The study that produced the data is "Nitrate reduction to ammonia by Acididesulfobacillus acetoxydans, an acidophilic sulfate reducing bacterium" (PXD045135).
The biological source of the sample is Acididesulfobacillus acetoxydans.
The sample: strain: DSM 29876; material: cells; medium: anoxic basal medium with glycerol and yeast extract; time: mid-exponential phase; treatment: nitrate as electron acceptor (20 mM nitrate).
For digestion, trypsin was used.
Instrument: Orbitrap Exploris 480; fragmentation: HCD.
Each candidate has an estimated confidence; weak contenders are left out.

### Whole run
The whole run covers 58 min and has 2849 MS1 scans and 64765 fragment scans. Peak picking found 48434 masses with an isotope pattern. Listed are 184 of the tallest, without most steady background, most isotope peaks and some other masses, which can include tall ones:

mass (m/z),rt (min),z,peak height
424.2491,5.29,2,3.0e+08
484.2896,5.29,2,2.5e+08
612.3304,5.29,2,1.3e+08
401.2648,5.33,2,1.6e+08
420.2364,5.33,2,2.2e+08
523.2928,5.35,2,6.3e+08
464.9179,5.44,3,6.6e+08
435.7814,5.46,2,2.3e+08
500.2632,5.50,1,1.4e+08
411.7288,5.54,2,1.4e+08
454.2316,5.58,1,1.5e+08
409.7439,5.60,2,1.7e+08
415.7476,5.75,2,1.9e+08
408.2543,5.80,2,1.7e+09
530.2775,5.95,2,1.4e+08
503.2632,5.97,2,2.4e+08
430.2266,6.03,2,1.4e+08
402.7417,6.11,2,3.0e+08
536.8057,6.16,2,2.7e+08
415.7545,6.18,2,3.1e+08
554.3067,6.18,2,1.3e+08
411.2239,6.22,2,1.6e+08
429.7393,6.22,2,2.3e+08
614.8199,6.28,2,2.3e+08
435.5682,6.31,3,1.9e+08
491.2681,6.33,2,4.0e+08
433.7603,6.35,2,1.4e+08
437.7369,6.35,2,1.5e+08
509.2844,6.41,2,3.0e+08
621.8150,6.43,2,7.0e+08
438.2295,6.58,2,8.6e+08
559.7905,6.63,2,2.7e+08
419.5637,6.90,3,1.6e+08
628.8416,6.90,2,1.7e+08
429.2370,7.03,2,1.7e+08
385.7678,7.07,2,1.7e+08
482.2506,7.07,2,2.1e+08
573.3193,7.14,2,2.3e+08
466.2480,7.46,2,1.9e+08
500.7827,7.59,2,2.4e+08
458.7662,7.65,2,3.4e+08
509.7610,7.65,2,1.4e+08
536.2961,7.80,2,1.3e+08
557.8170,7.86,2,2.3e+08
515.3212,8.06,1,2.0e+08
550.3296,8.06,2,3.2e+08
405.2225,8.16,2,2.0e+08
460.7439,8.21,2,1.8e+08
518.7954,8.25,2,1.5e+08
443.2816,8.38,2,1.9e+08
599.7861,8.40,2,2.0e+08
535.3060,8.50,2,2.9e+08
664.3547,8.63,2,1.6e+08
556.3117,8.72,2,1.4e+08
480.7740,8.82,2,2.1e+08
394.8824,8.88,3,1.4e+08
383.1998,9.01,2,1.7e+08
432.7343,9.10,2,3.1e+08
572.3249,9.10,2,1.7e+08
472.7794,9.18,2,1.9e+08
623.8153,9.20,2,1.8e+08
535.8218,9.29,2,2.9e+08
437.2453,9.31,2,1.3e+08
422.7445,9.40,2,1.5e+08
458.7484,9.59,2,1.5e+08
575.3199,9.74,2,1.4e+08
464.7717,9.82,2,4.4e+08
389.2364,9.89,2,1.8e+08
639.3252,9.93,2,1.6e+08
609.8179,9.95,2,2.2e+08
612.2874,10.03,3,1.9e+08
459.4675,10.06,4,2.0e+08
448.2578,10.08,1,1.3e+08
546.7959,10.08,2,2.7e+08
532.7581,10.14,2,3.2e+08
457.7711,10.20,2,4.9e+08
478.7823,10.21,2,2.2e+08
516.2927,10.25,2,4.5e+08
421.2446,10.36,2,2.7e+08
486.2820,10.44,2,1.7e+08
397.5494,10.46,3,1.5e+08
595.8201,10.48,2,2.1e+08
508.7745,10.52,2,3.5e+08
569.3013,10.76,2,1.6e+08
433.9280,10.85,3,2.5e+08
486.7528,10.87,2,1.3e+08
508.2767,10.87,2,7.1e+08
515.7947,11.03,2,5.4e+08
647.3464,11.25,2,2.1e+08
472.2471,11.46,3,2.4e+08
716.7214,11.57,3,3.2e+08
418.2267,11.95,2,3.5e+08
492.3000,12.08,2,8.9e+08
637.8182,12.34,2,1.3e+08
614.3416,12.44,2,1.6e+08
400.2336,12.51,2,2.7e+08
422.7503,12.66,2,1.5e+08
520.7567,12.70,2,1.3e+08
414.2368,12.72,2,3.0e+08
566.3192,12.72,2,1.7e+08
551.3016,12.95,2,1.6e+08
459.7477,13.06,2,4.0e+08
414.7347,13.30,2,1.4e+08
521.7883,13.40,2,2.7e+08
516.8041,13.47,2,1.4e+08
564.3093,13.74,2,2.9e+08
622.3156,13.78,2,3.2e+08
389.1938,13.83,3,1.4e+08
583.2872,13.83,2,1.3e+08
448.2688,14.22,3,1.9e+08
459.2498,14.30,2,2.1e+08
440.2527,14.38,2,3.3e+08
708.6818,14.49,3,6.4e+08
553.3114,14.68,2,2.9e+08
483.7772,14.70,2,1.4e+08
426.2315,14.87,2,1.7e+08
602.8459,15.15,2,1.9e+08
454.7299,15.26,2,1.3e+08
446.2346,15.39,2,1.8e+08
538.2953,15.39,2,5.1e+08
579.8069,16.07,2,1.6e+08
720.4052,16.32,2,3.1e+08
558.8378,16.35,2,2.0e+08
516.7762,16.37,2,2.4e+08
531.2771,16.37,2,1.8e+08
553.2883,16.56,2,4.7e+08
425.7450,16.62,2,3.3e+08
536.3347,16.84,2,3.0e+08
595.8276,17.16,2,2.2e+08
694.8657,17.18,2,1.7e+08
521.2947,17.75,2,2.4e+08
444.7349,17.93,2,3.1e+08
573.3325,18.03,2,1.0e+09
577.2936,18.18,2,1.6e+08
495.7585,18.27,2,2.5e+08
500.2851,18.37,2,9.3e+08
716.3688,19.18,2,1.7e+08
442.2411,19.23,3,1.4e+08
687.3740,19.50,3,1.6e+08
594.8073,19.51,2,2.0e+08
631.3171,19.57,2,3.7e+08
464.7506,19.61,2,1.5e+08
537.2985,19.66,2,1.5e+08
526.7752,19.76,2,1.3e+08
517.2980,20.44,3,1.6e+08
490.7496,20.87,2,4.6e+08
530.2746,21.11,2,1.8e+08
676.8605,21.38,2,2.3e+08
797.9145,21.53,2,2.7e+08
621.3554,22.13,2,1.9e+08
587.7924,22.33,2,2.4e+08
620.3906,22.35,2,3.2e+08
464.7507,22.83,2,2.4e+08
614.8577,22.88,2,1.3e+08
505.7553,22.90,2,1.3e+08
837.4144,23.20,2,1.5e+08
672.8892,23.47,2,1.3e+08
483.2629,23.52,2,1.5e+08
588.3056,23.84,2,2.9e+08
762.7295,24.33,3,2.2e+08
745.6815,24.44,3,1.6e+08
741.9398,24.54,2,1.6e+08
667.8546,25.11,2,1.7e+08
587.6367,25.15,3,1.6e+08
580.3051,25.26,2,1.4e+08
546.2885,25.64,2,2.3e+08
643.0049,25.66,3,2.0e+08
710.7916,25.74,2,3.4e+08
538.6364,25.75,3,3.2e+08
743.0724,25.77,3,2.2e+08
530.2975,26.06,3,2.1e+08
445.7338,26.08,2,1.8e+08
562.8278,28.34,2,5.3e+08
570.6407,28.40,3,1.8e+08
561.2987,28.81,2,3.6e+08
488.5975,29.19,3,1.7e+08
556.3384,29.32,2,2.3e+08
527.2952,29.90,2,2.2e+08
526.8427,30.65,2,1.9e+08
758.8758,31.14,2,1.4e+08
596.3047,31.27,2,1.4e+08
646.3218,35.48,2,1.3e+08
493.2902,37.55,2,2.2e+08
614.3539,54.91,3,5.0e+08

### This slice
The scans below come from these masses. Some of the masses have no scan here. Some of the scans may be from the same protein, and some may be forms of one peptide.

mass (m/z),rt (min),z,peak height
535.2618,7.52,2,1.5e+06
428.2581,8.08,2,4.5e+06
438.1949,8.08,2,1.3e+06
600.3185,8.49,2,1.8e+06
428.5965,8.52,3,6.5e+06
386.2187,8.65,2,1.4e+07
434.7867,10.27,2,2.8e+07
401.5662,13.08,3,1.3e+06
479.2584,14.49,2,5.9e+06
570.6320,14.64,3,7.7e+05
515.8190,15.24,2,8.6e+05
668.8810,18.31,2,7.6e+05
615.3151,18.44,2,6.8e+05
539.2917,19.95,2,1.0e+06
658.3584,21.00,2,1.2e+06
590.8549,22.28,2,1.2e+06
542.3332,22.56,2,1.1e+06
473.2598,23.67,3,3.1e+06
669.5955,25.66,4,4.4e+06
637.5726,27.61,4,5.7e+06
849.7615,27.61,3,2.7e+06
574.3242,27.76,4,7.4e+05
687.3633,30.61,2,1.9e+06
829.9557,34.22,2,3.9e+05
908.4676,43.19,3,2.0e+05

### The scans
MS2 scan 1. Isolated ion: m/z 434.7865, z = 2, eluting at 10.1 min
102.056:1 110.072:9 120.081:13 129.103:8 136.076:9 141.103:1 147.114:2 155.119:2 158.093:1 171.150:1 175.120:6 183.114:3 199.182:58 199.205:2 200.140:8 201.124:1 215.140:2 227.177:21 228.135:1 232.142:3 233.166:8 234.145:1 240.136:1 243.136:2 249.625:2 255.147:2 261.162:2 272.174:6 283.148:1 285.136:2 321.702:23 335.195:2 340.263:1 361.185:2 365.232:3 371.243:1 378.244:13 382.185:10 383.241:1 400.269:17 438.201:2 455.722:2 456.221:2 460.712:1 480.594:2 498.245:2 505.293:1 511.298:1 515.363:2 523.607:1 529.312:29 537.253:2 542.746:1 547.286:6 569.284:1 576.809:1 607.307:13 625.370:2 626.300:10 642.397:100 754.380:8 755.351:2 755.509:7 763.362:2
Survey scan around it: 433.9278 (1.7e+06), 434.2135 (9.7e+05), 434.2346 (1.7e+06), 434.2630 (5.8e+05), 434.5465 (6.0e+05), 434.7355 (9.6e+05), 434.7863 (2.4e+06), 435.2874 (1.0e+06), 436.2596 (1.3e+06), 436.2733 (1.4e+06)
Fragment annotation: 175.120 [y1 +R] | 272.174 [y2 +P] | 400.269 [y3 +K] | 529.312 [y4 +E] | 642.397 [y5 +L] | 321.702 [y5 2+] | 378.244 [y6 2+ +I] | 227.177 [b2 +LI] | 340.263 [b3 +L] | 158.093 [y1-NH3] | 255.147 [y2-NH3] | 383.241 [y3-NH3] | 511.298 [y4-H2O] | 625.370 [y5-NH3] | 199.182 [a2] | 215.140 [int(LE-CO)] | 243.136 [int(LE)] | 102.056 [immonium E]
First choice: LILEKPR
Chance of being right: 0.99
Source protein: DNA-directed RNA polymerase subunit omega (rpoZ, A0A8S0WHP3)
Likely co-fragmented peptide: NLYFHGAHEGR, charge 3, m/z 434.21; its peaks: 228.135 [b2] | 232.142 [y2] | 361.185 [y3] | 498.245 [y4] | 569.284 [y5] | 626.300 [y6] | 763.362 [y7]

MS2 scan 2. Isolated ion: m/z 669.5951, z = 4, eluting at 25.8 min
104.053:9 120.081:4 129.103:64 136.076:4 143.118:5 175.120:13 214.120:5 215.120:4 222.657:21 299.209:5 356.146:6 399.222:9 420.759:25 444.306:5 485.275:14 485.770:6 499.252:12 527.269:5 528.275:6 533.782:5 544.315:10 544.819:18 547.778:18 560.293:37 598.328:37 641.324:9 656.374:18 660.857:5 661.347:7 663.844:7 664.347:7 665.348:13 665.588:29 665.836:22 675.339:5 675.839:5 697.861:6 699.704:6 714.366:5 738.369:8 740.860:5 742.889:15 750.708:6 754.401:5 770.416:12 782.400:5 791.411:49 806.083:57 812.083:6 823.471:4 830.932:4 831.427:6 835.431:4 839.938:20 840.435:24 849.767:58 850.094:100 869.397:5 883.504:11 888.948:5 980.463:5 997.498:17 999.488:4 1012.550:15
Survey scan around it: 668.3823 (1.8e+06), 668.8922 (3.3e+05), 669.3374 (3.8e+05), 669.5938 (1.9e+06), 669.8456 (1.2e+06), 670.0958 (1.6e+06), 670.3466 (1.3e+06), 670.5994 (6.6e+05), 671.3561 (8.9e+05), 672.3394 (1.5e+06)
Fragment annotation: 175.120 [y1 +R] | 444.306 [y3 +LR] | 222.657 [y3 2+] | 420.759 [y7 2+] | 485.275 [y8 2+ +E] | 598.328 [y10 2+ +PE] | 399.222 [y10 3+] | 663.844 [y11 2+ +M] | 714.366 [y12 2+ +T] | 742.889 [y13 2+ +G] | 791.411 [y14 2+ +P] | 839.938 [y15 2+ +P] | 560.293 [y15 3+] | 699.704 [y18 3+ +RVY] | 806.083 [y21 3+ +GFD] | 849.767 [y22 3+ +M] | 997.498 [b8] | 499.252 [b8 2+] | 547.778 [b9 2+ +P] | 675.339 [b12 2+ +PGT] | 740.860 [b13 2+ +M] | 782.400 [y14-H2O 2+] | 830.932 [y15-H2O 2+] | 831.427 [y15-NH3 2+] | 980.463 [b8-NH3] | 356.146 [int(PEE)] | 104.053 [immonium M] | 120.081 [immonium F] | 136.076 [immonium Y] | 664.347 [y11 2+ iso1] | 675.839 [b12 2+ iso1] | 840.435 [y15 2+ iso1] | 850.094 [y22 3+ iso1]
First choice: KMGFDRVYPPGTMPEEPIADLRR
Chance of being right: 0.99
Source protein: Glutamate mutase sigma subunit (glmS, A0A8S0Y1I9)
Likely co-fragmented peptide: GVGIELNPVVADR, charge 2, m/z 669.88; its peaks: 214.120 [b3] | 656.374 [y6] | 770.416 [y7] | 883.504 [y8] | 1012.550 [y9]

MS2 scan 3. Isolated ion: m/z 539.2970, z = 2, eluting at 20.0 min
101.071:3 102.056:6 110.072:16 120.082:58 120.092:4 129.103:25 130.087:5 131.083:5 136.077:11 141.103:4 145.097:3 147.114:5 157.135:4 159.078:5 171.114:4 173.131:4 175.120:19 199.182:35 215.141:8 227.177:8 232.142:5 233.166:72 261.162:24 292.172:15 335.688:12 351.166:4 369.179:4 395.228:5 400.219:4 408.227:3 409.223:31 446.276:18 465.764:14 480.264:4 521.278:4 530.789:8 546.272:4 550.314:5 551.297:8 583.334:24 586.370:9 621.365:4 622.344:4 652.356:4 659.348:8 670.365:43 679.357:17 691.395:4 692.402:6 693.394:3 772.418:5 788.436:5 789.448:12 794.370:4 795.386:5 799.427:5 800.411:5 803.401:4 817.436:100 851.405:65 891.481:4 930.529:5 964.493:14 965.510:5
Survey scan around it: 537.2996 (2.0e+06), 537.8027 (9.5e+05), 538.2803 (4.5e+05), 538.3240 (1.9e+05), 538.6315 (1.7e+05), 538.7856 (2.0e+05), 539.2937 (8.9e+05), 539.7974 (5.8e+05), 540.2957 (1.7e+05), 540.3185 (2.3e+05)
Fragment annotation: 175.120 [y1 +R] | 446.276 [y4 +SAL] | 583.334 [y5 +H] | 292.172 [y5 2+] | 670.365 [y6 +S] | 335.688 [y6 2+] | 817.436 [y7 +F] | 409.223 [y7 2+] | 930.529 [y8 +I] | 465.764 [y8 2+] | 261.162 [b2 +FI] | 408.227 [b3 +F] | 652.356 [y6-H2O] | 799.427 [y7-H2O] | 800.411 [y7-NH3] | 400.219 [y7-H2O 2+] | 233.166 [a2] | 530.789 [precursor-NH3 2+] | 131.083 [int(SA-CO)] | 159.078 [int(SA)] | 110.072 [immonium H] | 120.082 [immonium F]
First choice: FIFSHSALR
Chance of being right: 0.99
Source protein: Type III restriction enzyme, res subunit (DEACI_1511, A0A8S0W2P7)

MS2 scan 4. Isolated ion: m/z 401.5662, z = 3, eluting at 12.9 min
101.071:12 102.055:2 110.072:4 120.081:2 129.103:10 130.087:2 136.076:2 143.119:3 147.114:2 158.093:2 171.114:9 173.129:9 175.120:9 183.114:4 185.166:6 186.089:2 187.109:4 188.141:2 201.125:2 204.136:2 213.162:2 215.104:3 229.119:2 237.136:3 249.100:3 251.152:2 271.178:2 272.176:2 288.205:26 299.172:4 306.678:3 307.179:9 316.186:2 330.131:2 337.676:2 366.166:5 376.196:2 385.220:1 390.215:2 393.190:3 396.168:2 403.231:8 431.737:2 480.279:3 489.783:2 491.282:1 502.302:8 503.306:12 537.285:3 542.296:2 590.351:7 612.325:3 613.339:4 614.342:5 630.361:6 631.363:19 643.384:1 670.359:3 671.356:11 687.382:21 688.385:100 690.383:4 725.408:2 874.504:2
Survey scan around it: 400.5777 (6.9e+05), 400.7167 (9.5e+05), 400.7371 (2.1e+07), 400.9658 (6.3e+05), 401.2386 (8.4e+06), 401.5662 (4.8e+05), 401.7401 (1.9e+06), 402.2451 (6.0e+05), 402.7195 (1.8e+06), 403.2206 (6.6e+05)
Fragment annotation: 175.120 [y1 +R] | 376.196 [y4 +GGS] | 612.325 [y6 +HV] | 725.408 [y7 +L] | 431.737 [y8 2+ +H] | 158.093 [y1-NH3] | 101.071 [a2] | 110.072 [immonium H]
First choice: AGVLHLHVGGSR
Chance of being right: 0.90
Source protein: Isoaspartyl dipeptidase (DEACI_1380, A0A8S0WFH6)
Likely co-fragmented peptide: IGQVDLR, charge 2, m/z 400.74; its peaks: 171.114 [b2] | 288.205 [y2] | 299.172 [b3] | 403.231 [y3] | 502.302 [y4] | 630.361 [y5] | 687.382 [y6]

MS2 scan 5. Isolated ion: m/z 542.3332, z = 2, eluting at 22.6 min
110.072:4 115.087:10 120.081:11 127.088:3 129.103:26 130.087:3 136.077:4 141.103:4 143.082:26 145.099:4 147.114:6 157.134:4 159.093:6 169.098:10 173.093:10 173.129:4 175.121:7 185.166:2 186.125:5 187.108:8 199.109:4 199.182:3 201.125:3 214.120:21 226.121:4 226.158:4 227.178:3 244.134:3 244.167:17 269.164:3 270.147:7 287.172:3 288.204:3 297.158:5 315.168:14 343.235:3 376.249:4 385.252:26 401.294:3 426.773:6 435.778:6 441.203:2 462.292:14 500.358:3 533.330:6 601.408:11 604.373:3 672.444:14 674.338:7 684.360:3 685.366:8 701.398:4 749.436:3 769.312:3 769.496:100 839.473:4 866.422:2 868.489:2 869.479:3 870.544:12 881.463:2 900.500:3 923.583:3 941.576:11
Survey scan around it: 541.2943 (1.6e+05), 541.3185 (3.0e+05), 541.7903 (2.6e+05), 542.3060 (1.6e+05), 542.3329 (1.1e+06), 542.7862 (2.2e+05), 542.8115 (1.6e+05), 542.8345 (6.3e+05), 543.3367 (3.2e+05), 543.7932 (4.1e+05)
Fragment annotation: 175.121 [y1 +R] | 288.204 [y2 +L] | 401.294 [y3 +L] | 500.358 [y4 +V] | 601.408 [y5 +T] | 672.444 [y6 +A] | 769.496 [y7 +P] | 385.252 [y7 2+] | 870.544 [y8 +T] | 435.778 [y8 2+] | 941.576 [y9 +A] | 143.082 [b2 +AA] | 214.120 [b3 +A] | 315.168 [b4 +T] | 376.249 [y7-H2O 2+] | 426.773 [y8-H2O 2+] | 923.583 [y9-H2O] | 462.292 [y9-H2O 2+] | 297.158 [b4-H2O] | 115.087 [a2] | 186.125 [a3] | 287.172 [a4] | 533.330 [precursor-H2O 2+] | 141.103 [int(PA-CO)] | 145.099 [int(AT-CO)] | 169.098 [int(PA)] | 173.093 [int(AT)] | 173.129 [int(TV-CO)] | 199.109 [int(TP)] | 199.182 [int(LL-CO)] | 201.125 [int(TV)] | 227.178 [int(LL)] | 270.147 [int(ATP)]
First choice: AAATPATVLLR
Chance of being right: 0.99
Source protein: RNA polymerase sigma factor 54 interaction domain protein (DEACI_2528, A0A8S0WPQ9)

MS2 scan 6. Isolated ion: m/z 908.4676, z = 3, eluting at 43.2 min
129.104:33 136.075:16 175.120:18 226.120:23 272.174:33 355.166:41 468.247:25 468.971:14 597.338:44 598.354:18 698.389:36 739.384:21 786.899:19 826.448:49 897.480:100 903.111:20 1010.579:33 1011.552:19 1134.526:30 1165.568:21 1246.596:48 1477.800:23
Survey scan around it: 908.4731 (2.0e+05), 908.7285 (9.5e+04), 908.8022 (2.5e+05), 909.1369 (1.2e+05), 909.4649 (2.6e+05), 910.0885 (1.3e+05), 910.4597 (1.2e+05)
Fragment annotation: 175.120 [y1 +R] | 272.174 [y2 +P] | 597.338 [y5 +PVE] | 698.389 [y6 +T] | 826.448 [y7 +Q] | 897.480 [y8 +A] | 1010.579 [y9 +I] | 1477.800 [y13] | 1246.596 [b10] | 226.120 [int(PQ)] | 355.166 [int(PQE)] | 468.247 [int(LPQE)] | 136.075 [immonium Y]
First choice: MKVSDFDFYLPQELIAQTPVEPR
Chance of being right: 0.90
Source protein: S-adenosylmethionine:tRNA ribosyltransferase-isomerase (queA, A0A8S0WG88)

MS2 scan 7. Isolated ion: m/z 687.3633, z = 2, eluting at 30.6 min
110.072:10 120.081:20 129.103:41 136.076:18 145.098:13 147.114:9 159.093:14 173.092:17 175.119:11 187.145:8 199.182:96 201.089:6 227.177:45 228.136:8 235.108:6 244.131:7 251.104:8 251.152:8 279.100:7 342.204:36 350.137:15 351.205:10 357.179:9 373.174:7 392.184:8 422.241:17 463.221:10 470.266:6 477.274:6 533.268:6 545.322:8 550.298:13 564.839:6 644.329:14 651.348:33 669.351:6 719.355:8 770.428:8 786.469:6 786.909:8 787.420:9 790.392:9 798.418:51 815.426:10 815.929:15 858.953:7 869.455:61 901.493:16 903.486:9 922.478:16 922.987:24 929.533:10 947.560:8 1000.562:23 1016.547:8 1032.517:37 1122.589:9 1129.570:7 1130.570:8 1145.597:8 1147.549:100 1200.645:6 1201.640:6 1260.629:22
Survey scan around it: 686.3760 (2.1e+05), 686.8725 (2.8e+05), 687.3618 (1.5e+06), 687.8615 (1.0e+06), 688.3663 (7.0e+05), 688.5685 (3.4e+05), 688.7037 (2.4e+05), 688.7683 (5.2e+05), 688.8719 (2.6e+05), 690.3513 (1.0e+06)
Fragment annotation: 147.114 [y1 +K] | 351.205 [y3 +GF] | 422.241 [y4 +A] | 550.298 [y5 +Q] | 651.348 [y6 +T] | 798.418 [y7 +F] | 869.455 [y8 +A] | 1032.517 [y9 +Y] | 1147.549 [y10 +D] | 1260.629 [y11 +L] | 227.177 [b2 +IL] | 342.204 [b3 +D] | 129.103 [y1-H2O] | 533.268 [y5-NH3] | 199.182 [a2] | 235.108 [int(YA)] | 251.104 [int(DY-CO)] | 279.100 [int(DY)] | 350.137 [int(DYA)] | 392.184 [int(LDY)] | 463.221 [int(LDYA)] | 120.081 [immonium F] | 136.076 [immonium Y]
First choice: ILDYAFTQAGFK
Chance of being right: 0.99
Source protein: Glutamate mutase sigma subunit (glmS, A0A8S0Y1I9)
Likely co-fragmented peptide: TAAEVDQLWLAR, charge 2, m/z 686.87; its peaks: 173.092 [b2] | 175.119 [y1] | 244.131 [b3] | 373.174 [b4] | 545.322 [y4] | 786.469 [y6] | 901.493 [y7] | 1000.562 [y8] | 1200.645 [y10]

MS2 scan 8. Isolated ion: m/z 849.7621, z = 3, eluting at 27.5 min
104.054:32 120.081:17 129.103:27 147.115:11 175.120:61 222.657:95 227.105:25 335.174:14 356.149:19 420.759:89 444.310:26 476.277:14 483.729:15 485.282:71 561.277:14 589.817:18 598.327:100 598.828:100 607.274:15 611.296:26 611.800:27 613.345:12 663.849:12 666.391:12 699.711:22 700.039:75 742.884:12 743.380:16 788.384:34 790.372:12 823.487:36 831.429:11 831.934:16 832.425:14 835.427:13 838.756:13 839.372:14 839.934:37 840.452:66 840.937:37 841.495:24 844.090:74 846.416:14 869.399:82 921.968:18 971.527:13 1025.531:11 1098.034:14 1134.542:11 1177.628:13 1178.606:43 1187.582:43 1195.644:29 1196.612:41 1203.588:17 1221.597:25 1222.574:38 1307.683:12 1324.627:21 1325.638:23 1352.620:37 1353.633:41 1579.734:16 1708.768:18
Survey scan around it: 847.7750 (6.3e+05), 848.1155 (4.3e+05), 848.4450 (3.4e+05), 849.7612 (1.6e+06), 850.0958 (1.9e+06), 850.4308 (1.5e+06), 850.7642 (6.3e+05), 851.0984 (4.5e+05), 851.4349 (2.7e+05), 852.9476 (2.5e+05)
Against scan 2, this peptide measures about 128.09 Da lighter. Recurring here: scan 2's y3, y3 2+, y7 2+, y8 2+, y10 2+, y11 2+, y13 2+ and y15 2+. Moved by the same mass, divided by the ion's charge: that scan's b8 to 869.399 (b7 here), b9 2+ to 483.729 (b8 2+ here), b12 2+ to 611.296 (b11 2+ here).
Fragment annotation: 175.120 [y1 +R] | 444.310 [y3 +LR] | 222.657 [y3 2+] | 420.759 [y7 2+] | 485.282 [y8 2+ +E] | 1195.644 [y10 +PE] | 598.327 [y10 2+] | 663.849 [y11 2+ +M] | 742.884 [y13 2+ +GT] | 839.934 [y15 2+ +PP] | 607.274 [b5] | 869.399 [b7 +VY] | 483.729 [b8 2+ +P] | 1221.597 [b11 +PGT] | 611.296 [b11 2+] | 1352.620 [b12 +M] | 613.345 [y5-NH3] | 823.487 [y7-NH3] | 476.277 [y8-H2O 2+] | 1177.628 [y10-H2O] | 1178.606 [y10-NH3] | 589.817 [y10-NH3 2+] | 831.429 [y15-NH3 2+] | 1098.034 [y19-NH3 2+] | 1203.588 [b11-H2O] | 1324.627 [a12] | 844.090 [precursor-NH3 3+] | 227.105 [int(PE)] | 356.149 [int(PEE)] | 104.054 [immonium M] | 120.081 [immonium F] | 598.828 [y10 2+ iso1] | 611.800 [b11 2+ iso1] | 743.380 [y13 2+ iso1] | 831.934 [y15-NH3 2+ iso1] | 1325.638 [a12 iso1] | 1353.633 [b12 iso1]
First choice: MGFDRVYPPGTMPEEPIADLRR
Chance of being right: 0.90
Source protein: Glutamate mutase sigma subunit (glmS, A0A8S0Y1I9)

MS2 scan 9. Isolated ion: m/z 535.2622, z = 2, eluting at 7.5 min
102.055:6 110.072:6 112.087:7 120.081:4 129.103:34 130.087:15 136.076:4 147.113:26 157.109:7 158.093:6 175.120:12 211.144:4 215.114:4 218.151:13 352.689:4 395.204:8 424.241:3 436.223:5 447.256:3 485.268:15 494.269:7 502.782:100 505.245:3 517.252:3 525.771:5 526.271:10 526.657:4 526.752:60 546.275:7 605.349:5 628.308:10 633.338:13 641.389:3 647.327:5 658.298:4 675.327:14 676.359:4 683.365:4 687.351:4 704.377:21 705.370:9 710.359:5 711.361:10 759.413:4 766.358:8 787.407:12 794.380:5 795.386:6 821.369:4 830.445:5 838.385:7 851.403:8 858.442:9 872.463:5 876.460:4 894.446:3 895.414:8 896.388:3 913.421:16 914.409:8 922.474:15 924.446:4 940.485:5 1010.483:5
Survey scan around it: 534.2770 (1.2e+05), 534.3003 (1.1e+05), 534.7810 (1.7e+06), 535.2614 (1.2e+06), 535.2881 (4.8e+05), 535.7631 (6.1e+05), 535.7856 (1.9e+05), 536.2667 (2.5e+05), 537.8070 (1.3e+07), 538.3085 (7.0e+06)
Fragment annotation: 175.120 [y1 +R] | 395.204 [y3 +YG] | 766.358 [y6 +NQE] | 913.421 [y7 +F] | 546.275 [b4] | 675.327 [b5 +E] | 838.385 [b6 +Y] | 895.414 [b7 +G] | 157.109 [y1-H2O] | 158.093 [y1-NH3] | 215.114 [y2-NH3] | 896.388 [y7-NH3] | 658.298 [b5-NH3] | 821.369 [b6-NH3] | 647.327 [a5] | 526.752 [precursor-NH3 2+] | 102.055 [immonium E] | 112.087 [immonium R-NH3] | 120.081 [immonium F] | 136.076 [immonium Y]
First choice: RFNQEYGR
Chance of being right: 0.90
Source protein: RNA polymerase sigma factor 54 interaction domain protein (DEACI_2528, A0A8S0WPQ9)

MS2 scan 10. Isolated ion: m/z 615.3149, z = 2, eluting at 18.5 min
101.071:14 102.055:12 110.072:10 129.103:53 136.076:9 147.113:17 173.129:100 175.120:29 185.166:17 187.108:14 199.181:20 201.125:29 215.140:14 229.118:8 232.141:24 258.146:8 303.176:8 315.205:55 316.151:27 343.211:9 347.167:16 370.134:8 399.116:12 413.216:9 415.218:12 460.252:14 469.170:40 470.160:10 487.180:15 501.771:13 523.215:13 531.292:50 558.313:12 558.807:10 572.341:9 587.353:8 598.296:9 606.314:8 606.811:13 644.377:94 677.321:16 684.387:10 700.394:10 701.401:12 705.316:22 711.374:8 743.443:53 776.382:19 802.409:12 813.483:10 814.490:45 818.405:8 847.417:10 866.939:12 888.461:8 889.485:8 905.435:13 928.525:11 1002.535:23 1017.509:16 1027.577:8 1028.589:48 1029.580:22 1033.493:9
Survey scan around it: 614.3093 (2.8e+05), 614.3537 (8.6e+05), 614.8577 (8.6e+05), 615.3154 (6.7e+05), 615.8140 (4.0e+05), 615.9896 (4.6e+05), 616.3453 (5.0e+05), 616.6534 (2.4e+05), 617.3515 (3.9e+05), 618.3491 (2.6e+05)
Fragment annotation: 175.120 [y1 +R] | 232.141 [y2 +G] | 347.167 [y3 +D] | 460.252 [y4 +I] | 531.292 [y5 +A] | 644.377 [y6 +I] | 743.443 [y7 +V] | 814.490 [y8 +A] | 928.525 [y9 +N] | 487.180 [b5] | 399.116 [b4-NH3] | 469.170 [b5-H2O] | 470.160 [b5-NH3] | 102.055 [a1] | 606.314 [precursor-H2O 2+]
First choice: EGDNAVIAIDGR
Chance of being right: 0.99
Source protein: RNA polymerase sigma factor 54 interaction domain protein (DEACI_2528, A0A8S0WPQ9)
Likely co-fragmented peptide: TVDVIQSGIPAK, charge 2, m/z 614.35; its peaks: 147.113 [y1] | 201.125 [b2] | 315.205 [y3] | 316.151 [b3] | 415.218 [b4] | 572.341 [y6] | 813.483 [y8] | 1027.577 [y10]

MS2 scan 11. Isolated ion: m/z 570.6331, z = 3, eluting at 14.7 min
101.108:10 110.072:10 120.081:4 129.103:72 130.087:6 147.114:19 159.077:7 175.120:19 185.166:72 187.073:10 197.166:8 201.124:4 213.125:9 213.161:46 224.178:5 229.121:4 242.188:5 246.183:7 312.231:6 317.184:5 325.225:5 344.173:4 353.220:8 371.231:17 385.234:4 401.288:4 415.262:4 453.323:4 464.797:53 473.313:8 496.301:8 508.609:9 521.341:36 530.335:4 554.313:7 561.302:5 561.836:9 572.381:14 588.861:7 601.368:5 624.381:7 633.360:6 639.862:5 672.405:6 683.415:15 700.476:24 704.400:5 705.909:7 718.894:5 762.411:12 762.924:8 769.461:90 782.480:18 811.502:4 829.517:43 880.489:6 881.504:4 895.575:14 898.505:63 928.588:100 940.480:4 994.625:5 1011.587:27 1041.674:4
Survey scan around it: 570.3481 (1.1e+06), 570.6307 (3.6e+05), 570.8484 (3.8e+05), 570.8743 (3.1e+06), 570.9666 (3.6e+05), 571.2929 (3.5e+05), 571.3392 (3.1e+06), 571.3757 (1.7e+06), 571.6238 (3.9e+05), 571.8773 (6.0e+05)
Fragment annotation: 175.120 [y1 +R] | 496.301 [y4 +AIH] | 633.360 [y5 +H] | 317.184 [y5 2+] | 704.400 [y6 +A] | 639.862 [y11 2+] | 718.894 [y13 2+ +GT] | 762.411 [y14 2+ +S] | 508.609 [y14 3+] | 187.073 [b2 +GE] | 159.077 [a2] | 101.108 [immonium K] | 110.072 [immonium H] | 120.081 [immonium F]
First choice: GESGTGKELFAHAIHR
Chance of being right: 0.90
Source protein: RNA polymerase sigma factor 54 interaction domain protein (DEACI_2528, A0A8S0WPQ9)
Likely co-fragmented peptide: VIVEKVNIVK, charge 2, m/z 570.87; its peaks: 147.114 [y1] | 213.161 [b2] | 246.183 [y2] | 312.231 [b3] | 473.313 [y4] | 572.381 [y5] | 700.476 [y6] | 782.480 [b7] | 829.517 [y7] | 928.588 [y8] | 1041.674 [y9]

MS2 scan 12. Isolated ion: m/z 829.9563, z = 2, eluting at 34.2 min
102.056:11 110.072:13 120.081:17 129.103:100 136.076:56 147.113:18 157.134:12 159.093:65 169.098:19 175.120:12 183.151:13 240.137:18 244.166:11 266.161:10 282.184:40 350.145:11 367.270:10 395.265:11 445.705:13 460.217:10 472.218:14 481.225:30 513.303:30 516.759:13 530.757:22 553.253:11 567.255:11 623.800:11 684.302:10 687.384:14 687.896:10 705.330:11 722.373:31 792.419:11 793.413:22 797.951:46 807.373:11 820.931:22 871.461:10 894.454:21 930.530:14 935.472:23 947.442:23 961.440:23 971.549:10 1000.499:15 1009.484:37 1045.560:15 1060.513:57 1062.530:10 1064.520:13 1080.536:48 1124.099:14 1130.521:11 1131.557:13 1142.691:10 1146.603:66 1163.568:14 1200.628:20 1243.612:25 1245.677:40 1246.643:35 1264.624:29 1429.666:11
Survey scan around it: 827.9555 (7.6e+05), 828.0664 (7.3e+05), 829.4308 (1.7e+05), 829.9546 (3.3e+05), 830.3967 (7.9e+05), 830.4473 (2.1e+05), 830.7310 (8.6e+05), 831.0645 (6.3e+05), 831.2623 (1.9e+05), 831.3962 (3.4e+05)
Fragment annotation: 175.120 [y1 +R] | 930.530 [y8] | 1045.560 [y9 +D] | 1146.603 [y10 +T] | 1245.677 [y11 +V] | 687.384 [y12 2+ +K] | 513.303 [b5] | 129.103 [a2] | 102.056 [immonium E]
First choice: GVEKVTDEALEILSR
Chance of being right: 0.90
Source protein: RNA polymerase sigma factor 54 interaction domain protein (DEACI_2528, A0A8S0WPQ9)
Likely co-fragmented peptide: IPENPHDSAVWYADTAAEFEVK, charge 3, m/z 830.39; its peaks: 147.113 [y1] | 722.373 [y6] | 793.413 [y7] | 961.440 [b9] | 1009.484 [y9] | 1060.513 [b10] | 1429.666 [y12]

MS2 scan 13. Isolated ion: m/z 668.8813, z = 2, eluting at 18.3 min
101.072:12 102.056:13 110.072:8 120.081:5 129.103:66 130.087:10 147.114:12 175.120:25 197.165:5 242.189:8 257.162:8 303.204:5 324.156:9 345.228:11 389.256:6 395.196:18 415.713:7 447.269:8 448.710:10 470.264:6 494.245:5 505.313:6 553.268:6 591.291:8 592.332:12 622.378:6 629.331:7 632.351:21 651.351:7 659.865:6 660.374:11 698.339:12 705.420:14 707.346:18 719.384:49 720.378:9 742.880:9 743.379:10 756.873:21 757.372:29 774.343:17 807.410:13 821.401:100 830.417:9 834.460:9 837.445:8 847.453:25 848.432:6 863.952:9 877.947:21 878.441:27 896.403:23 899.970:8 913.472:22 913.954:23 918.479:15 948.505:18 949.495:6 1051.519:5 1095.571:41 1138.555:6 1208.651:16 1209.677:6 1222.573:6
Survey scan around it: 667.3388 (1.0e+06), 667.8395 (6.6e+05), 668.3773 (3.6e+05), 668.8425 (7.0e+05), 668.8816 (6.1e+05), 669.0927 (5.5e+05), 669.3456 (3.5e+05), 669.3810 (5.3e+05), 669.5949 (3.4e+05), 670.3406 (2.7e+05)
Fragment annotation: 147.114 [y1 +K] | 303.204 [y3 +GV] | 592.332 [y6 +STT] | 705.420 [y7 +I] | 834.460 [y8 +E] | 948.505 [y9 +N] | 1095.571 [y10 +F] | 1208.651 [y11 +L] | 242.189 [b2 +KL] | 389.256 [b3 +F] | 632.351 [b5 +NE] | 129.103 [y1-H2O] | 130.087 [y1-NH3] | 659.865 [precursor-H2O 2+] | 660.374 [precursor-NH3 2+] | 102.056 [immonium E] | 120.081 [immonium F]
First choice: KLFNEISTTGVK
Chance of being right: 0.99
Source protein: Type III restriction enzyme, res subunit (DEACI_1511, A0A8S0W2P7)
Likely co-fragmented peptide: NGRTETDGRPELSVEIAQSGQSGRK, charge 4, m/z 668.84; its peaks: 447.269 [y4] | 719.384 [y7] | 774.343 [b7] | 918.479 [y9]

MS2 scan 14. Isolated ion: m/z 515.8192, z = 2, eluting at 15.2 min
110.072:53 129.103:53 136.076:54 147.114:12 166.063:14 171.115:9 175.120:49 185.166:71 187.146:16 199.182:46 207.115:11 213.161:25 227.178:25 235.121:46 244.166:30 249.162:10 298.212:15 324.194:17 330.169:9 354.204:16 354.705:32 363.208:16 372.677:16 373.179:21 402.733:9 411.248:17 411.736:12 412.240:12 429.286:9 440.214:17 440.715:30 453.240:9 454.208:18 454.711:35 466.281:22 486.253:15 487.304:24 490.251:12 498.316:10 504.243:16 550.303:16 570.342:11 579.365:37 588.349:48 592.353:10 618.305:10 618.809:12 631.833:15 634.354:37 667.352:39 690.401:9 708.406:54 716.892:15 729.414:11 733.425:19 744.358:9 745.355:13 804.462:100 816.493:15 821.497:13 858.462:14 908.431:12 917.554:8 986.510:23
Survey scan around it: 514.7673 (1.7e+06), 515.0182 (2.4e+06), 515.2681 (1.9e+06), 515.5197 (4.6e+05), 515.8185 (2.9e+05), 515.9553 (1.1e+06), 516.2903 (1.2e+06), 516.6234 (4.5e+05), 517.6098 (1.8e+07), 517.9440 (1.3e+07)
Fragment annotation: 175.120 [y1 +R] | 634.354 [y6] | 733.425 [y7 +V] | 804.462 [y8 +A] | 402.733 [y8 2+] | 917.554 [y9 +I] | 227.178 [b2 +II] | 298.212 [b3 +A] | 199.182 [a2]
First choice: IIAVGTTVTR
Chance of being right: 0.99
Source protein: S-adenosylmethionine:tRNA ribosyltransferase-isomerase (queA, A0A8S0WG88)

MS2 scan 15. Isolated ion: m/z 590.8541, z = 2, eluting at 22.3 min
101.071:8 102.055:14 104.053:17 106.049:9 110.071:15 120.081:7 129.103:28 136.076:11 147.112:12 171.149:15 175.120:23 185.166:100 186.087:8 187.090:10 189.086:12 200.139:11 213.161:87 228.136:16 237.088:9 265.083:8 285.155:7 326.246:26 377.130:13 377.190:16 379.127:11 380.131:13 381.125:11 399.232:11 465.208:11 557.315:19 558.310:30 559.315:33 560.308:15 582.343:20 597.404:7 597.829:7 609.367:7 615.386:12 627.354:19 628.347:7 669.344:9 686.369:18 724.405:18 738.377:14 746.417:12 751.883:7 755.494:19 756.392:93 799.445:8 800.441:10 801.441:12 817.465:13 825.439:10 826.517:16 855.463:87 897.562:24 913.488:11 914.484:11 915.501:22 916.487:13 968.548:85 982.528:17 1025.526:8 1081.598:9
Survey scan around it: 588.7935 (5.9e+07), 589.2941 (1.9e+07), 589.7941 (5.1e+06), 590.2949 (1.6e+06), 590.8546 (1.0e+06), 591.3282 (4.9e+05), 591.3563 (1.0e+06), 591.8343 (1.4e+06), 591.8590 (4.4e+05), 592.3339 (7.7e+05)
Fragment annotation: none made
First choice: not identified

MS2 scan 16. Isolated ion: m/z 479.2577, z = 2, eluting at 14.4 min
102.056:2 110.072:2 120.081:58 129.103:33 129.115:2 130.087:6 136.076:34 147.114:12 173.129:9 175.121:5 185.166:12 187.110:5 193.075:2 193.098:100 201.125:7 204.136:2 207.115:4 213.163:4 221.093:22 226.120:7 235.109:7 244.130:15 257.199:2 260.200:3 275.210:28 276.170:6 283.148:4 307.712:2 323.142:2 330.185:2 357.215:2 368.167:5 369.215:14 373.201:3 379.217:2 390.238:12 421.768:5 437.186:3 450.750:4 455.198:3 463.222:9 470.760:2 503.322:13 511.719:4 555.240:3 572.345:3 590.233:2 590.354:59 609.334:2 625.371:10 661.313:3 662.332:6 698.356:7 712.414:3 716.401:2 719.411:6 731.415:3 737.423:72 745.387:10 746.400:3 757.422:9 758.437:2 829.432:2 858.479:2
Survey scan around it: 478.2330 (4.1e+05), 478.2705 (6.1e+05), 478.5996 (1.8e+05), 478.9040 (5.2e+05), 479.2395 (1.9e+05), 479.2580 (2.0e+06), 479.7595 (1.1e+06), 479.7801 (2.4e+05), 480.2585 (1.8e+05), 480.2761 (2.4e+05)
Fragment annotation: 147.114 [y1 +K] | 275.210 [y2 +K] | 390.238 [y3 +D] | 503.322 [y4 +I] | 590.354 [y5 +S] | 737.423 [y6 +F] | 369.215 [y6 2+] | 450.750 [y7 2+ +Y] | 221.093 [b2 +GY] | 368.167 [b3 +F] | 455.198 [b4 +S] | 129.103 [y1-H2O] | 130.087 [y1-NH3] | 257.199 [y2-H2O] | 572.345 [y5-H2O] | 719.411 [y6-H2O] | 437.186 [b4-H2O] | 193.098 [a2] | 173.129 [int(SI-CO)] | 201.125 [int(SI)] | 207.115 [int(FS-CO)] | 235.109 [int(FS)] | 244.130 [int(DK)] | 357.215 [int(IDK)] | 463.222 [int(FSID)] | 120.081 [immonium F] | 136.076 [immonium Y]
First choice: GYFSIDKK
Chance of being right: 0.99
Source protein: Type III restriction enzyme, res subunit (DEACI_1511, A0A8S0W2P7)

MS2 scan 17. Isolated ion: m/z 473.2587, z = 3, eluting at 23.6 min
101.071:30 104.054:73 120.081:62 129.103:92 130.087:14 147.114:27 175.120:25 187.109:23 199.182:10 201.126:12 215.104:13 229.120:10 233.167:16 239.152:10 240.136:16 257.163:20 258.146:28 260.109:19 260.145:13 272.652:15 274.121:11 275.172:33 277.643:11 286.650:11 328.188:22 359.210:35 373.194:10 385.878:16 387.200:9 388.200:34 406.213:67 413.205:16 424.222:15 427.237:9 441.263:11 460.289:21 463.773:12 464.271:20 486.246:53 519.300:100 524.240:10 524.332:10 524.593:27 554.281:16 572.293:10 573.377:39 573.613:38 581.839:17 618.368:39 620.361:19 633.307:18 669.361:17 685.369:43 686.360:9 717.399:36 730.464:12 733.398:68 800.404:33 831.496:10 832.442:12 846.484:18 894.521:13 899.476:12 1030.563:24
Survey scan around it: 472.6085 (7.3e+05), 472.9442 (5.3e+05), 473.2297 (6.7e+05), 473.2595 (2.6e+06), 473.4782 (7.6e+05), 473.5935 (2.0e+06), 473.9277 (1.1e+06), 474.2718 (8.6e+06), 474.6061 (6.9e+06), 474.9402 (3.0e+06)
Fragment annotation: 147.114 [y1 +K] | 275.172 [y2 +Q] | 406.213 [y3 +M] | 519.300 [y4 +L] | 618.368 [y5 +V] | 733.398 [y6 +D] | 846.484 [y7 +L] | 1030.563 [y9 +PS] | 260.145 [b2 +MK] | 388.200 [b3 +Q] | 572.293 [b5 +PS] | 286.650 [b5 2+] | 685.369 [b6 +L] | 800.404 [b7 +D] | 899.476 [b8 +V] | 129.103 [y1-H2O] | 130.087 [y1-NH3] | 257.163 [y2-H2O] | 258.146 [y2-NH3] | 554.281 [b5-H2O] | 277.643 [b5-H2O 2+] | 187.109 [int(DV-CO)] | 201.126 [int(SL)] | 215.104 [int(DV)] | 229.120 [int(LD)] | 260.109 [int(MQ)] | 328.188 [int(LDV)] | 373.194 [int(LMQ)] | 413.205 [int(PSLD)] | 101.071 [immonium Q] | 104.054 [immonium M]
First choice: MKQPSLDVLMQK
Chance of being right: 0.99
Source protein: DNA-directed RNA polymerase subunit omega (rpoZ, A0A8S0WHP3)

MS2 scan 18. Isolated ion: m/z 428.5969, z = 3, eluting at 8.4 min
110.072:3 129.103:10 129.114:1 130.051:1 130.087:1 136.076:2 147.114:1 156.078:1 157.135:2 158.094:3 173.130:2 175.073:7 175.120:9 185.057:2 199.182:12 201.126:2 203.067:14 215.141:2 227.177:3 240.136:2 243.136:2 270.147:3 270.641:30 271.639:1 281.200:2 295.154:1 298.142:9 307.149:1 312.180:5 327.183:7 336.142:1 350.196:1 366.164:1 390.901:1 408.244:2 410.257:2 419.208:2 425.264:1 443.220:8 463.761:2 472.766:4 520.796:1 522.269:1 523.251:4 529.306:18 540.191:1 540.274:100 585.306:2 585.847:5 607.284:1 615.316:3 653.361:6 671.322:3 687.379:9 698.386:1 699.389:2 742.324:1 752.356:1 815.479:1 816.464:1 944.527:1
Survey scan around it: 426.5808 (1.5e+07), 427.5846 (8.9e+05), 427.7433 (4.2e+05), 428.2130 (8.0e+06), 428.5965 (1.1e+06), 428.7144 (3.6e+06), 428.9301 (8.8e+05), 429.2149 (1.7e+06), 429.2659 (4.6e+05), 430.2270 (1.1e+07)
Compared with scan 1, the neutral mass is about 415.21 Da heavier. Shared peaks include scan 1's b2. Shifted by that mass, divided by the ion's charge: scan 1's y2 to 687.379 (y6 here), y3 to 815.479 (y7 here), y4 to 944.527 (y8 here), y5 2+ to 529.306 (y9 2+ here), y6 2+ to 585.847 (y10 2+ here).
Fragment annotation: 147.114 [y1 +K] | 687.379 [y6] | 815.479 [y7 +K] | 408.244 [y7 2+] | 944.527 [y8 +E] | 472.766 [y8 2+] | 529.306 [y9 2+ +L] | 585.847 [y10 2+ +I] | 390.901 [y10 3+] | 227.177 [b2 +LI] | 129.103 [y1-H2O] | 130.087 [y1-NH3] | 463.761 [y8-H2O 2+] | 520.796 [y9-NH3 2+] | 199.182 [a2] | 129.114 [immonium R]
First choice: LILEKPREGTK
Chance of being right: 0.99
Source protein: DNA-directed RNA polymerase subunit omega (rpoZ, A0A8S0WHP3)

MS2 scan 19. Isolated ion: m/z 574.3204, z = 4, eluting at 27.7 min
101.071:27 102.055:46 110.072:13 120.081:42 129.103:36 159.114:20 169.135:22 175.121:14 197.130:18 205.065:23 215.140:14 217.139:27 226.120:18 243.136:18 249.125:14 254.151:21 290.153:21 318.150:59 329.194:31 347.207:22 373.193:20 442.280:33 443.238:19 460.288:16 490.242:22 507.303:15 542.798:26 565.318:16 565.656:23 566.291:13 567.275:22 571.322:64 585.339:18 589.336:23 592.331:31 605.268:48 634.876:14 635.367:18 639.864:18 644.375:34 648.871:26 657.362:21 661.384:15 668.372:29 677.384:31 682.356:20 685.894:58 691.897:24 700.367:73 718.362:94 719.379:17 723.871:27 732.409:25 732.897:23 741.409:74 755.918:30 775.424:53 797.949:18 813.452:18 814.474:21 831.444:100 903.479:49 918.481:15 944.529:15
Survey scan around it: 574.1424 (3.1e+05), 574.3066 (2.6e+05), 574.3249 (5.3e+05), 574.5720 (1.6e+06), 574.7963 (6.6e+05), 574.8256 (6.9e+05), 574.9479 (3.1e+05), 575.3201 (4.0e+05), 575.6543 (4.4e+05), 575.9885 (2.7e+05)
Fragment annotation: none made
First choice: no confident match

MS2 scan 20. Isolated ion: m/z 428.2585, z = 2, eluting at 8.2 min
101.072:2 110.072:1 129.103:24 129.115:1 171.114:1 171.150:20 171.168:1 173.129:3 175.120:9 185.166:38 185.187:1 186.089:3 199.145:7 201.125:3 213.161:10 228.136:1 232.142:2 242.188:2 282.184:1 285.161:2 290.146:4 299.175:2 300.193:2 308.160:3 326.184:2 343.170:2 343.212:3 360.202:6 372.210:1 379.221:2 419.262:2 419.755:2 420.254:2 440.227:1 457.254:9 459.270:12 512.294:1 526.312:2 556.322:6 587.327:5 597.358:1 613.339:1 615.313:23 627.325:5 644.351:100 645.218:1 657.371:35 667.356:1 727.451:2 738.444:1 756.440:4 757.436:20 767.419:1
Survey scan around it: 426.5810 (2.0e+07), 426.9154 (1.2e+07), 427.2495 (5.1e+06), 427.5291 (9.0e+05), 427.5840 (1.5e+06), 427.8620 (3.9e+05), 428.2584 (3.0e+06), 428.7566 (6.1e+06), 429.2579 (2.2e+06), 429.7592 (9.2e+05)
Fragment annotation: 175.120 [y1 +R] | 343.212 [y3 +PA] | 457.254 [y4 +N] | 556.322 [y5 +V] | 657.371 [y6 +T] | 756.440 [y7 +V] | 199.145 [b2 +VV] | 300.193 [b3 +T] | 326.184 [y3-NH3] | 440.227 [y4-NH3] | 282.184 [b3-H2O] | 171.150 [a2] | 129.115 [immonium R]
First choice: VVTVNPAR
Chance of being right: 0.99
Source protein: Isoaspartyl dipeptidase (DEACI_1380, A0A8S0WFH6)

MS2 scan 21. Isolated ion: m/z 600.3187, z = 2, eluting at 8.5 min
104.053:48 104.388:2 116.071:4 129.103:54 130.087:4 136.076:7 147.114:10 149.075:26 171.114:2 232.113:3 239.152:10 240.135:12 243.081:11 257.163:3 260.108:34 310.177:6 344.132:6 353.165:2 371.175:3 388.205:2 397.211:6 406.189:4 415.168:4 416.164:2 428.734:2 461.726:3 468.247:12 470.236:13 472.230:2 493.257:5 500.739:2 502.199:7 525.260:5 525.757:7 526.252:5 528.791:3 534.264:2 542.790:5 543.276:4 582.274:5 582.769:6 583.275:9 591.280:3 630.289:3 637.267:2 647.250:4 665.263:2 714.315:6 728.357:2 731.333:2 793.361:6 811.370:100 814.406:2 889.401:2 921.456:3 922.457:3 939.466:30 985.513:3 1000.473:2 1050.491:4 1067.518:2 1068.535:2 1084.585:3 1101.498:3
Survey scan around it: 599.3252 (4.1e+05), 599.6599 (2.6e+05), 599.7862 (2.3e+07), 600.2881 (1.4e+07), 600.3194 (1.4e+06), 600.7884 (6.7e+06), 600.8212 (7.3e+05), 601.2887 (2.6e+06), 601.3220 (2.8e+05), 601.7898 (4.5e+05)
Fragment annotation: 116.071 [y1 +P] | 728.357 [b6] | 428.734 [b7 2+ +K] | 985.513 [b8 +E] | 493.257 [b8 2+] | 1084.585 [b9 +V] | 542.790 [b9 2+] | 1068.535 [y9-H2O]
First choice: LAEREEKEVP
Chance of being right: 0.90
Source protein: Trp repressor protein (DEACI_2827, A0A8S0WQ63)
Likely co-fragmented peptide: MQKPMDASYK, charge 2, m/z 599.79; its peaks: 147.114 [y1] | 260.108 [b2] | 310.177 [y2] | 388.205 [b3] | 397.211 [y3] | 468.247 [y4] | 583.275 [y5] | 714.315 [y6] | 731.333 [b6] | 811.370 [y7] | 889.401 [b8] | 939.466 [y8]

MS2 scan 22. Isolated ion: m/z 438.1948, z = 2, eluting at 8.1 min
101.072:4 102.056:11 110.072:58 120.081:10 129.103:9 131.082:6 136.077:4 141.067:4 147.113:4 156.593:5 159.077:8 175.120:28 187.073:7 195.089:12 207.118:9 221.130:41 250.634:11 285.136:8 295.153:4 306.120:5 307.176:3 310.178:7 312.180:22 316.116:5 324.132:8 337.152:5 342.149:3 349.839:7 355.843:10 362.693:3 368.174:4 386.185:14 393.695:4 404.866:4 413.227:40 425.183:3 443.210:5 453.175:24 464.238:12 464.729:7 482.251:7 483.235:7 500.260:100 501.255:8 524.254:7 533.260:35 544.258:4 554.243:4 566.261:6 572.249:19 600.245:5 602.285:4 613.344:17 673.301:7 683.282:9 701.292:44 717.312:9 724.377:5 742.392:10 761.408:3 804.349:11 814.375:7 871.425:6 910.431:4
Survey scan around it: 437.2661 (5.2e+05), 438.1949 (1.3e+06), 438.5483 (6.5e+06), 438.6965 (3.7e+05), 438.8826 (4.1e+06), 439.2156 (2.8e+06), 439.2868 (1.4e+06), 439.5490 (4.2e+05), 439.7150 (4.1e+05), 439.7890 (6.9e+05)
Fragment annotation: 147.113 [y1 +K] | 310.178 [y2 +Y] | 602.285 [y4 +EY] | 717.312 [y5 +D] | 804.349 [y6 +S] | 159.077 [b2 +AS] | 129.103 [y1-H2O] | 141.067 [b2-H2O] | 131.082 [a2] | 102.056 [immonium E] | 136.077 [immonium Y]
First choice: ASDEYYK
Chance of being right: 0.90
Source protein: Type III restriction enzyme, res subunit (DEACI_1511, A0A8S0W2P7)
Likely co-fragmented peptide: TFHGEELSTHR, charge 3, m/z 438.55; its peaks: 175.120 [y1] | 312.180 [y2] | 386.185 [b3] | 413.227 [y3] | 443.210 [b4] | 500.260 [y4] | 572.249 [b5] | 613.344 [y5] | 701.292 [b6] | 742.392 [y6] | 814.375 [b7]

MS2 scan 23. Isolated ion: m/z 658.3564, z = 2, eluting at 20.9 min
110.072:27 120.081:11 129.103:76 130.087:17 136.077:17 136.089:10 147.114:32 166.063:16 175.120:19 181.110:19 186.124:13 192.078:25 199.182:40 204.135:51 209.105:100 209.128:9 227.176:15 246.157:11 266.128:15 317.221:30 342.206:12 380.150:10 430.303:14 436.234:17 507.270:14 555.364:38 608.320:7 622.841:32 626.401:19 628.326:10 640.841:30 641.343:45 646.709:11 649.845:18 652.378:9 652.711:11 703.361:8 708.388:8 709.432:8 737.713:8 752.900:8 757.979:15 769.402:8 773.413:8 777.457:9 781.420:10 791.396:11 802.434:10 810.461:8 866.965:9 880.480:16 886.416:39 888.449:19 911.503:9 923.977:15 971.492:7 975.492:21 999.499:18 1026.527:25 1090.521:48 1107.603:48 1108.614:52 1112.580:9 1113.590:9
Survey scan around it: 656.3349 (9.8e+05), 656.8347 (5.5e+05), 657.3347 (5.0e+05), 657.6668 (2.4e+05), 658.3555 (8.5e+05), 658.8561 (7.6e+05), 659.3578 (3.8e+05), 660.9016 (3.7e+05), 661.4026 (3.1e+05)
Fragment annotation: 147.114 [y1 +K] | 204.135 [y2 +G] | 317.221 [y3 +I] | 430.303 [y4 +I] | 708.388 [y6 +YD] | 880.480 [y8 +AT] | 1107.603 [y11 +GGL] | 622.841 [y12 2+ +H] | 209.105 [b2 +AH] | 266.128 [b3 +G] | 436.234 [b5 +GL] | 507.270 [b6 +A] | 608.320 [b7 +T] | 886.416 [b9 +YD] | 999.499 [b10 +I] | 1112.580 [b11 +I] | 129.103 [y1-H2O] | 130.087 [y1-NH3] | 186.124 [y2-H2O] | 181.110 [a2] | 649.845 [precursor-NH3 2+] | 380.150 [int(TYD)] | 110.072 [immonium H] | 136.077 [immonium Y] | 1108.614 [y11 iso1] | 1113.590 [b11 iso1]
First choice: AHGGLATYDIIGK
Chance of being right: 0.99
Source protein: Type III restriction enzyme, res subunit (DEACI_1511, A0A8S0W2P7)
Likely co-fragmented peptide: LLDSDM[+15.9949]APLVAR, charge 2, m/z 658.85; its peaks: 175.120 [y1] | 227.176 [b2] | 246.157 [y2] | 342.206 [b3] | 555.364 [y5] | 626.401 [y6] | 1090.521 [y10]

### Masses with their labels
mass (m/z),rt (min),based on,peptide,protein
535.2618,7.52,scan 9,RFNQEYGR,RNA polymerase sigma factor 54 interaction domain protein (A0A8S0WPQ9)
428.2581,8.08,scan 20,VVTVNPAR,Isoaspartyl dipeptidase (A0A8S0WFH6)
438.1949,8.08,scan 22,ASDEYYK,"Type III restriction enzyme, res subunit (A0A8S0W2P7)"
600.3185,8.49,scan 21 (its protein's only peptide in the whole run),LAEREEKEVP,Trp repressor protein (A0A8S0WQ63) (rests on one peptide)
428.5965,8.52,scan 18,LILEKPREGTK,rpoZ
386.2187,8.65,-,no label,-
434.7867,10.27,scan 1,LILEKPR,rpoZ
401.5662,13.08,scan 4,AGVLHLHVGGSR,Isoaspartyl dipeptidase (A0A8S0WFH6)
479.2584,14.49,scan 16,GYFSIDKK,"Type III restriction enzyme, res subunit (A0A8S0W2P7)"
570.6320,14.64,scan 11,GESGTGKELFAHAIHR,RNA polymerase sigma factor 54 interaction domain protein (A0A8S0WPQ9)
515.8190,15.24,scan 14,IIAVGTTVTR,queA
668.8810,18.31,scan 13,KLFNEISTTGVK,"Type III restriction enzyme, res subunit (A0A8S0W2P7)"
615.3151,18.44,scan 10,EGDNAVIAIDGR,RNA polymerase sigma factor 54 interaction domain protein (A0A8S0WPQ9)
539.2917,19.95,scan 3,FIFSHSALR,"Type III restriction enzyme, res subunit (A0A8S0W2P7)"
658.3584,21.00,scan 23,AHGGLATYDIIGK,"Type III restriction enzyme, res subunit (A0A8S0W2P7)"
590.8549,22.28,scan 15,no label,-
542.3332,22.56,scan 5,AAATPATVLLR,RNA polymerase sigma factor 54 interaction domain protein (A0A8S0WPQ9)
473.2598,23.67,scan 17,MKQPSLDVLMQK,rpoZ
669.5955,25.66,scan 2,KMGFDRVYPPGTMPEEPIADLRR,glmS
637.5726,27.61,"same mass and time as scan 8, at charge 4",MGFDRVYPPGTMPEEPIADLRR,glmS
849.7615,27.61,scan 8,MGFDRVYPPGTMPEEPIADLRR,glmS
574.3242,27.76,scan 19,no label,-
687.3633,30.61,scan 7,ILDYAFTQAGFK,glmS
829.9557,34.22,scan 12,GVEKVTDEALEILSR,RNA polymerase sigma factor 54 interaction domain protein (A0A8S0WPQ9)
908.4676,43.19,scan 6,MKVSDFDFYLPQELIAQTPVEPR,queA

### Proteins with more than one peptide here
- Scans 1, 17 and 18: 3 peptides of DNA-directed RNA polymerase subunit omega (rpoZ, A0A8S0WHP3). These scans cover residues 1-12 and 58-68 of its 68 residues.
- Scans 2, 7 and 8: 3 peptides of Glutamate mutase sigma subunit (glmS, A0A8S0Y1I9). These scans cover residues 25-36 and 113-135 of its 140 residues.
- Scans 3, 13, 16, 22 and 23: 5 peptides of Type III restriction enzyme, res subunit (DEACI_1511, A0A8S0W2P7). These scans cover residues 509-516, 556-564, 826-838, 912-918 and 1020-1031 of its 1048 residues.
- Scans 4 and 20: 2 peptides of Isoaspartyl dipeptidase (DEACI_1380, A0A8S0WFH6). These scans cover residues 200-211 and 342-349 of its 402 residues.
- Scans 5, 9, 10, 11 and 12: 5 peptides of RNA polymerase sigma factor 54 interaction domain protein (DEACI_2528, A0A8S0WPQ9). These scans cover residues 13-24, 273-299 and 445-467 of its 578 residues.
- Scans 6 and 14: 2 peptides of S-adenosylmethionine:tRNA ribosyltransferase-isomerase (queA, A0A8S0WG88). These scans cover residues 1-23 and 249-258 of its 341 residues.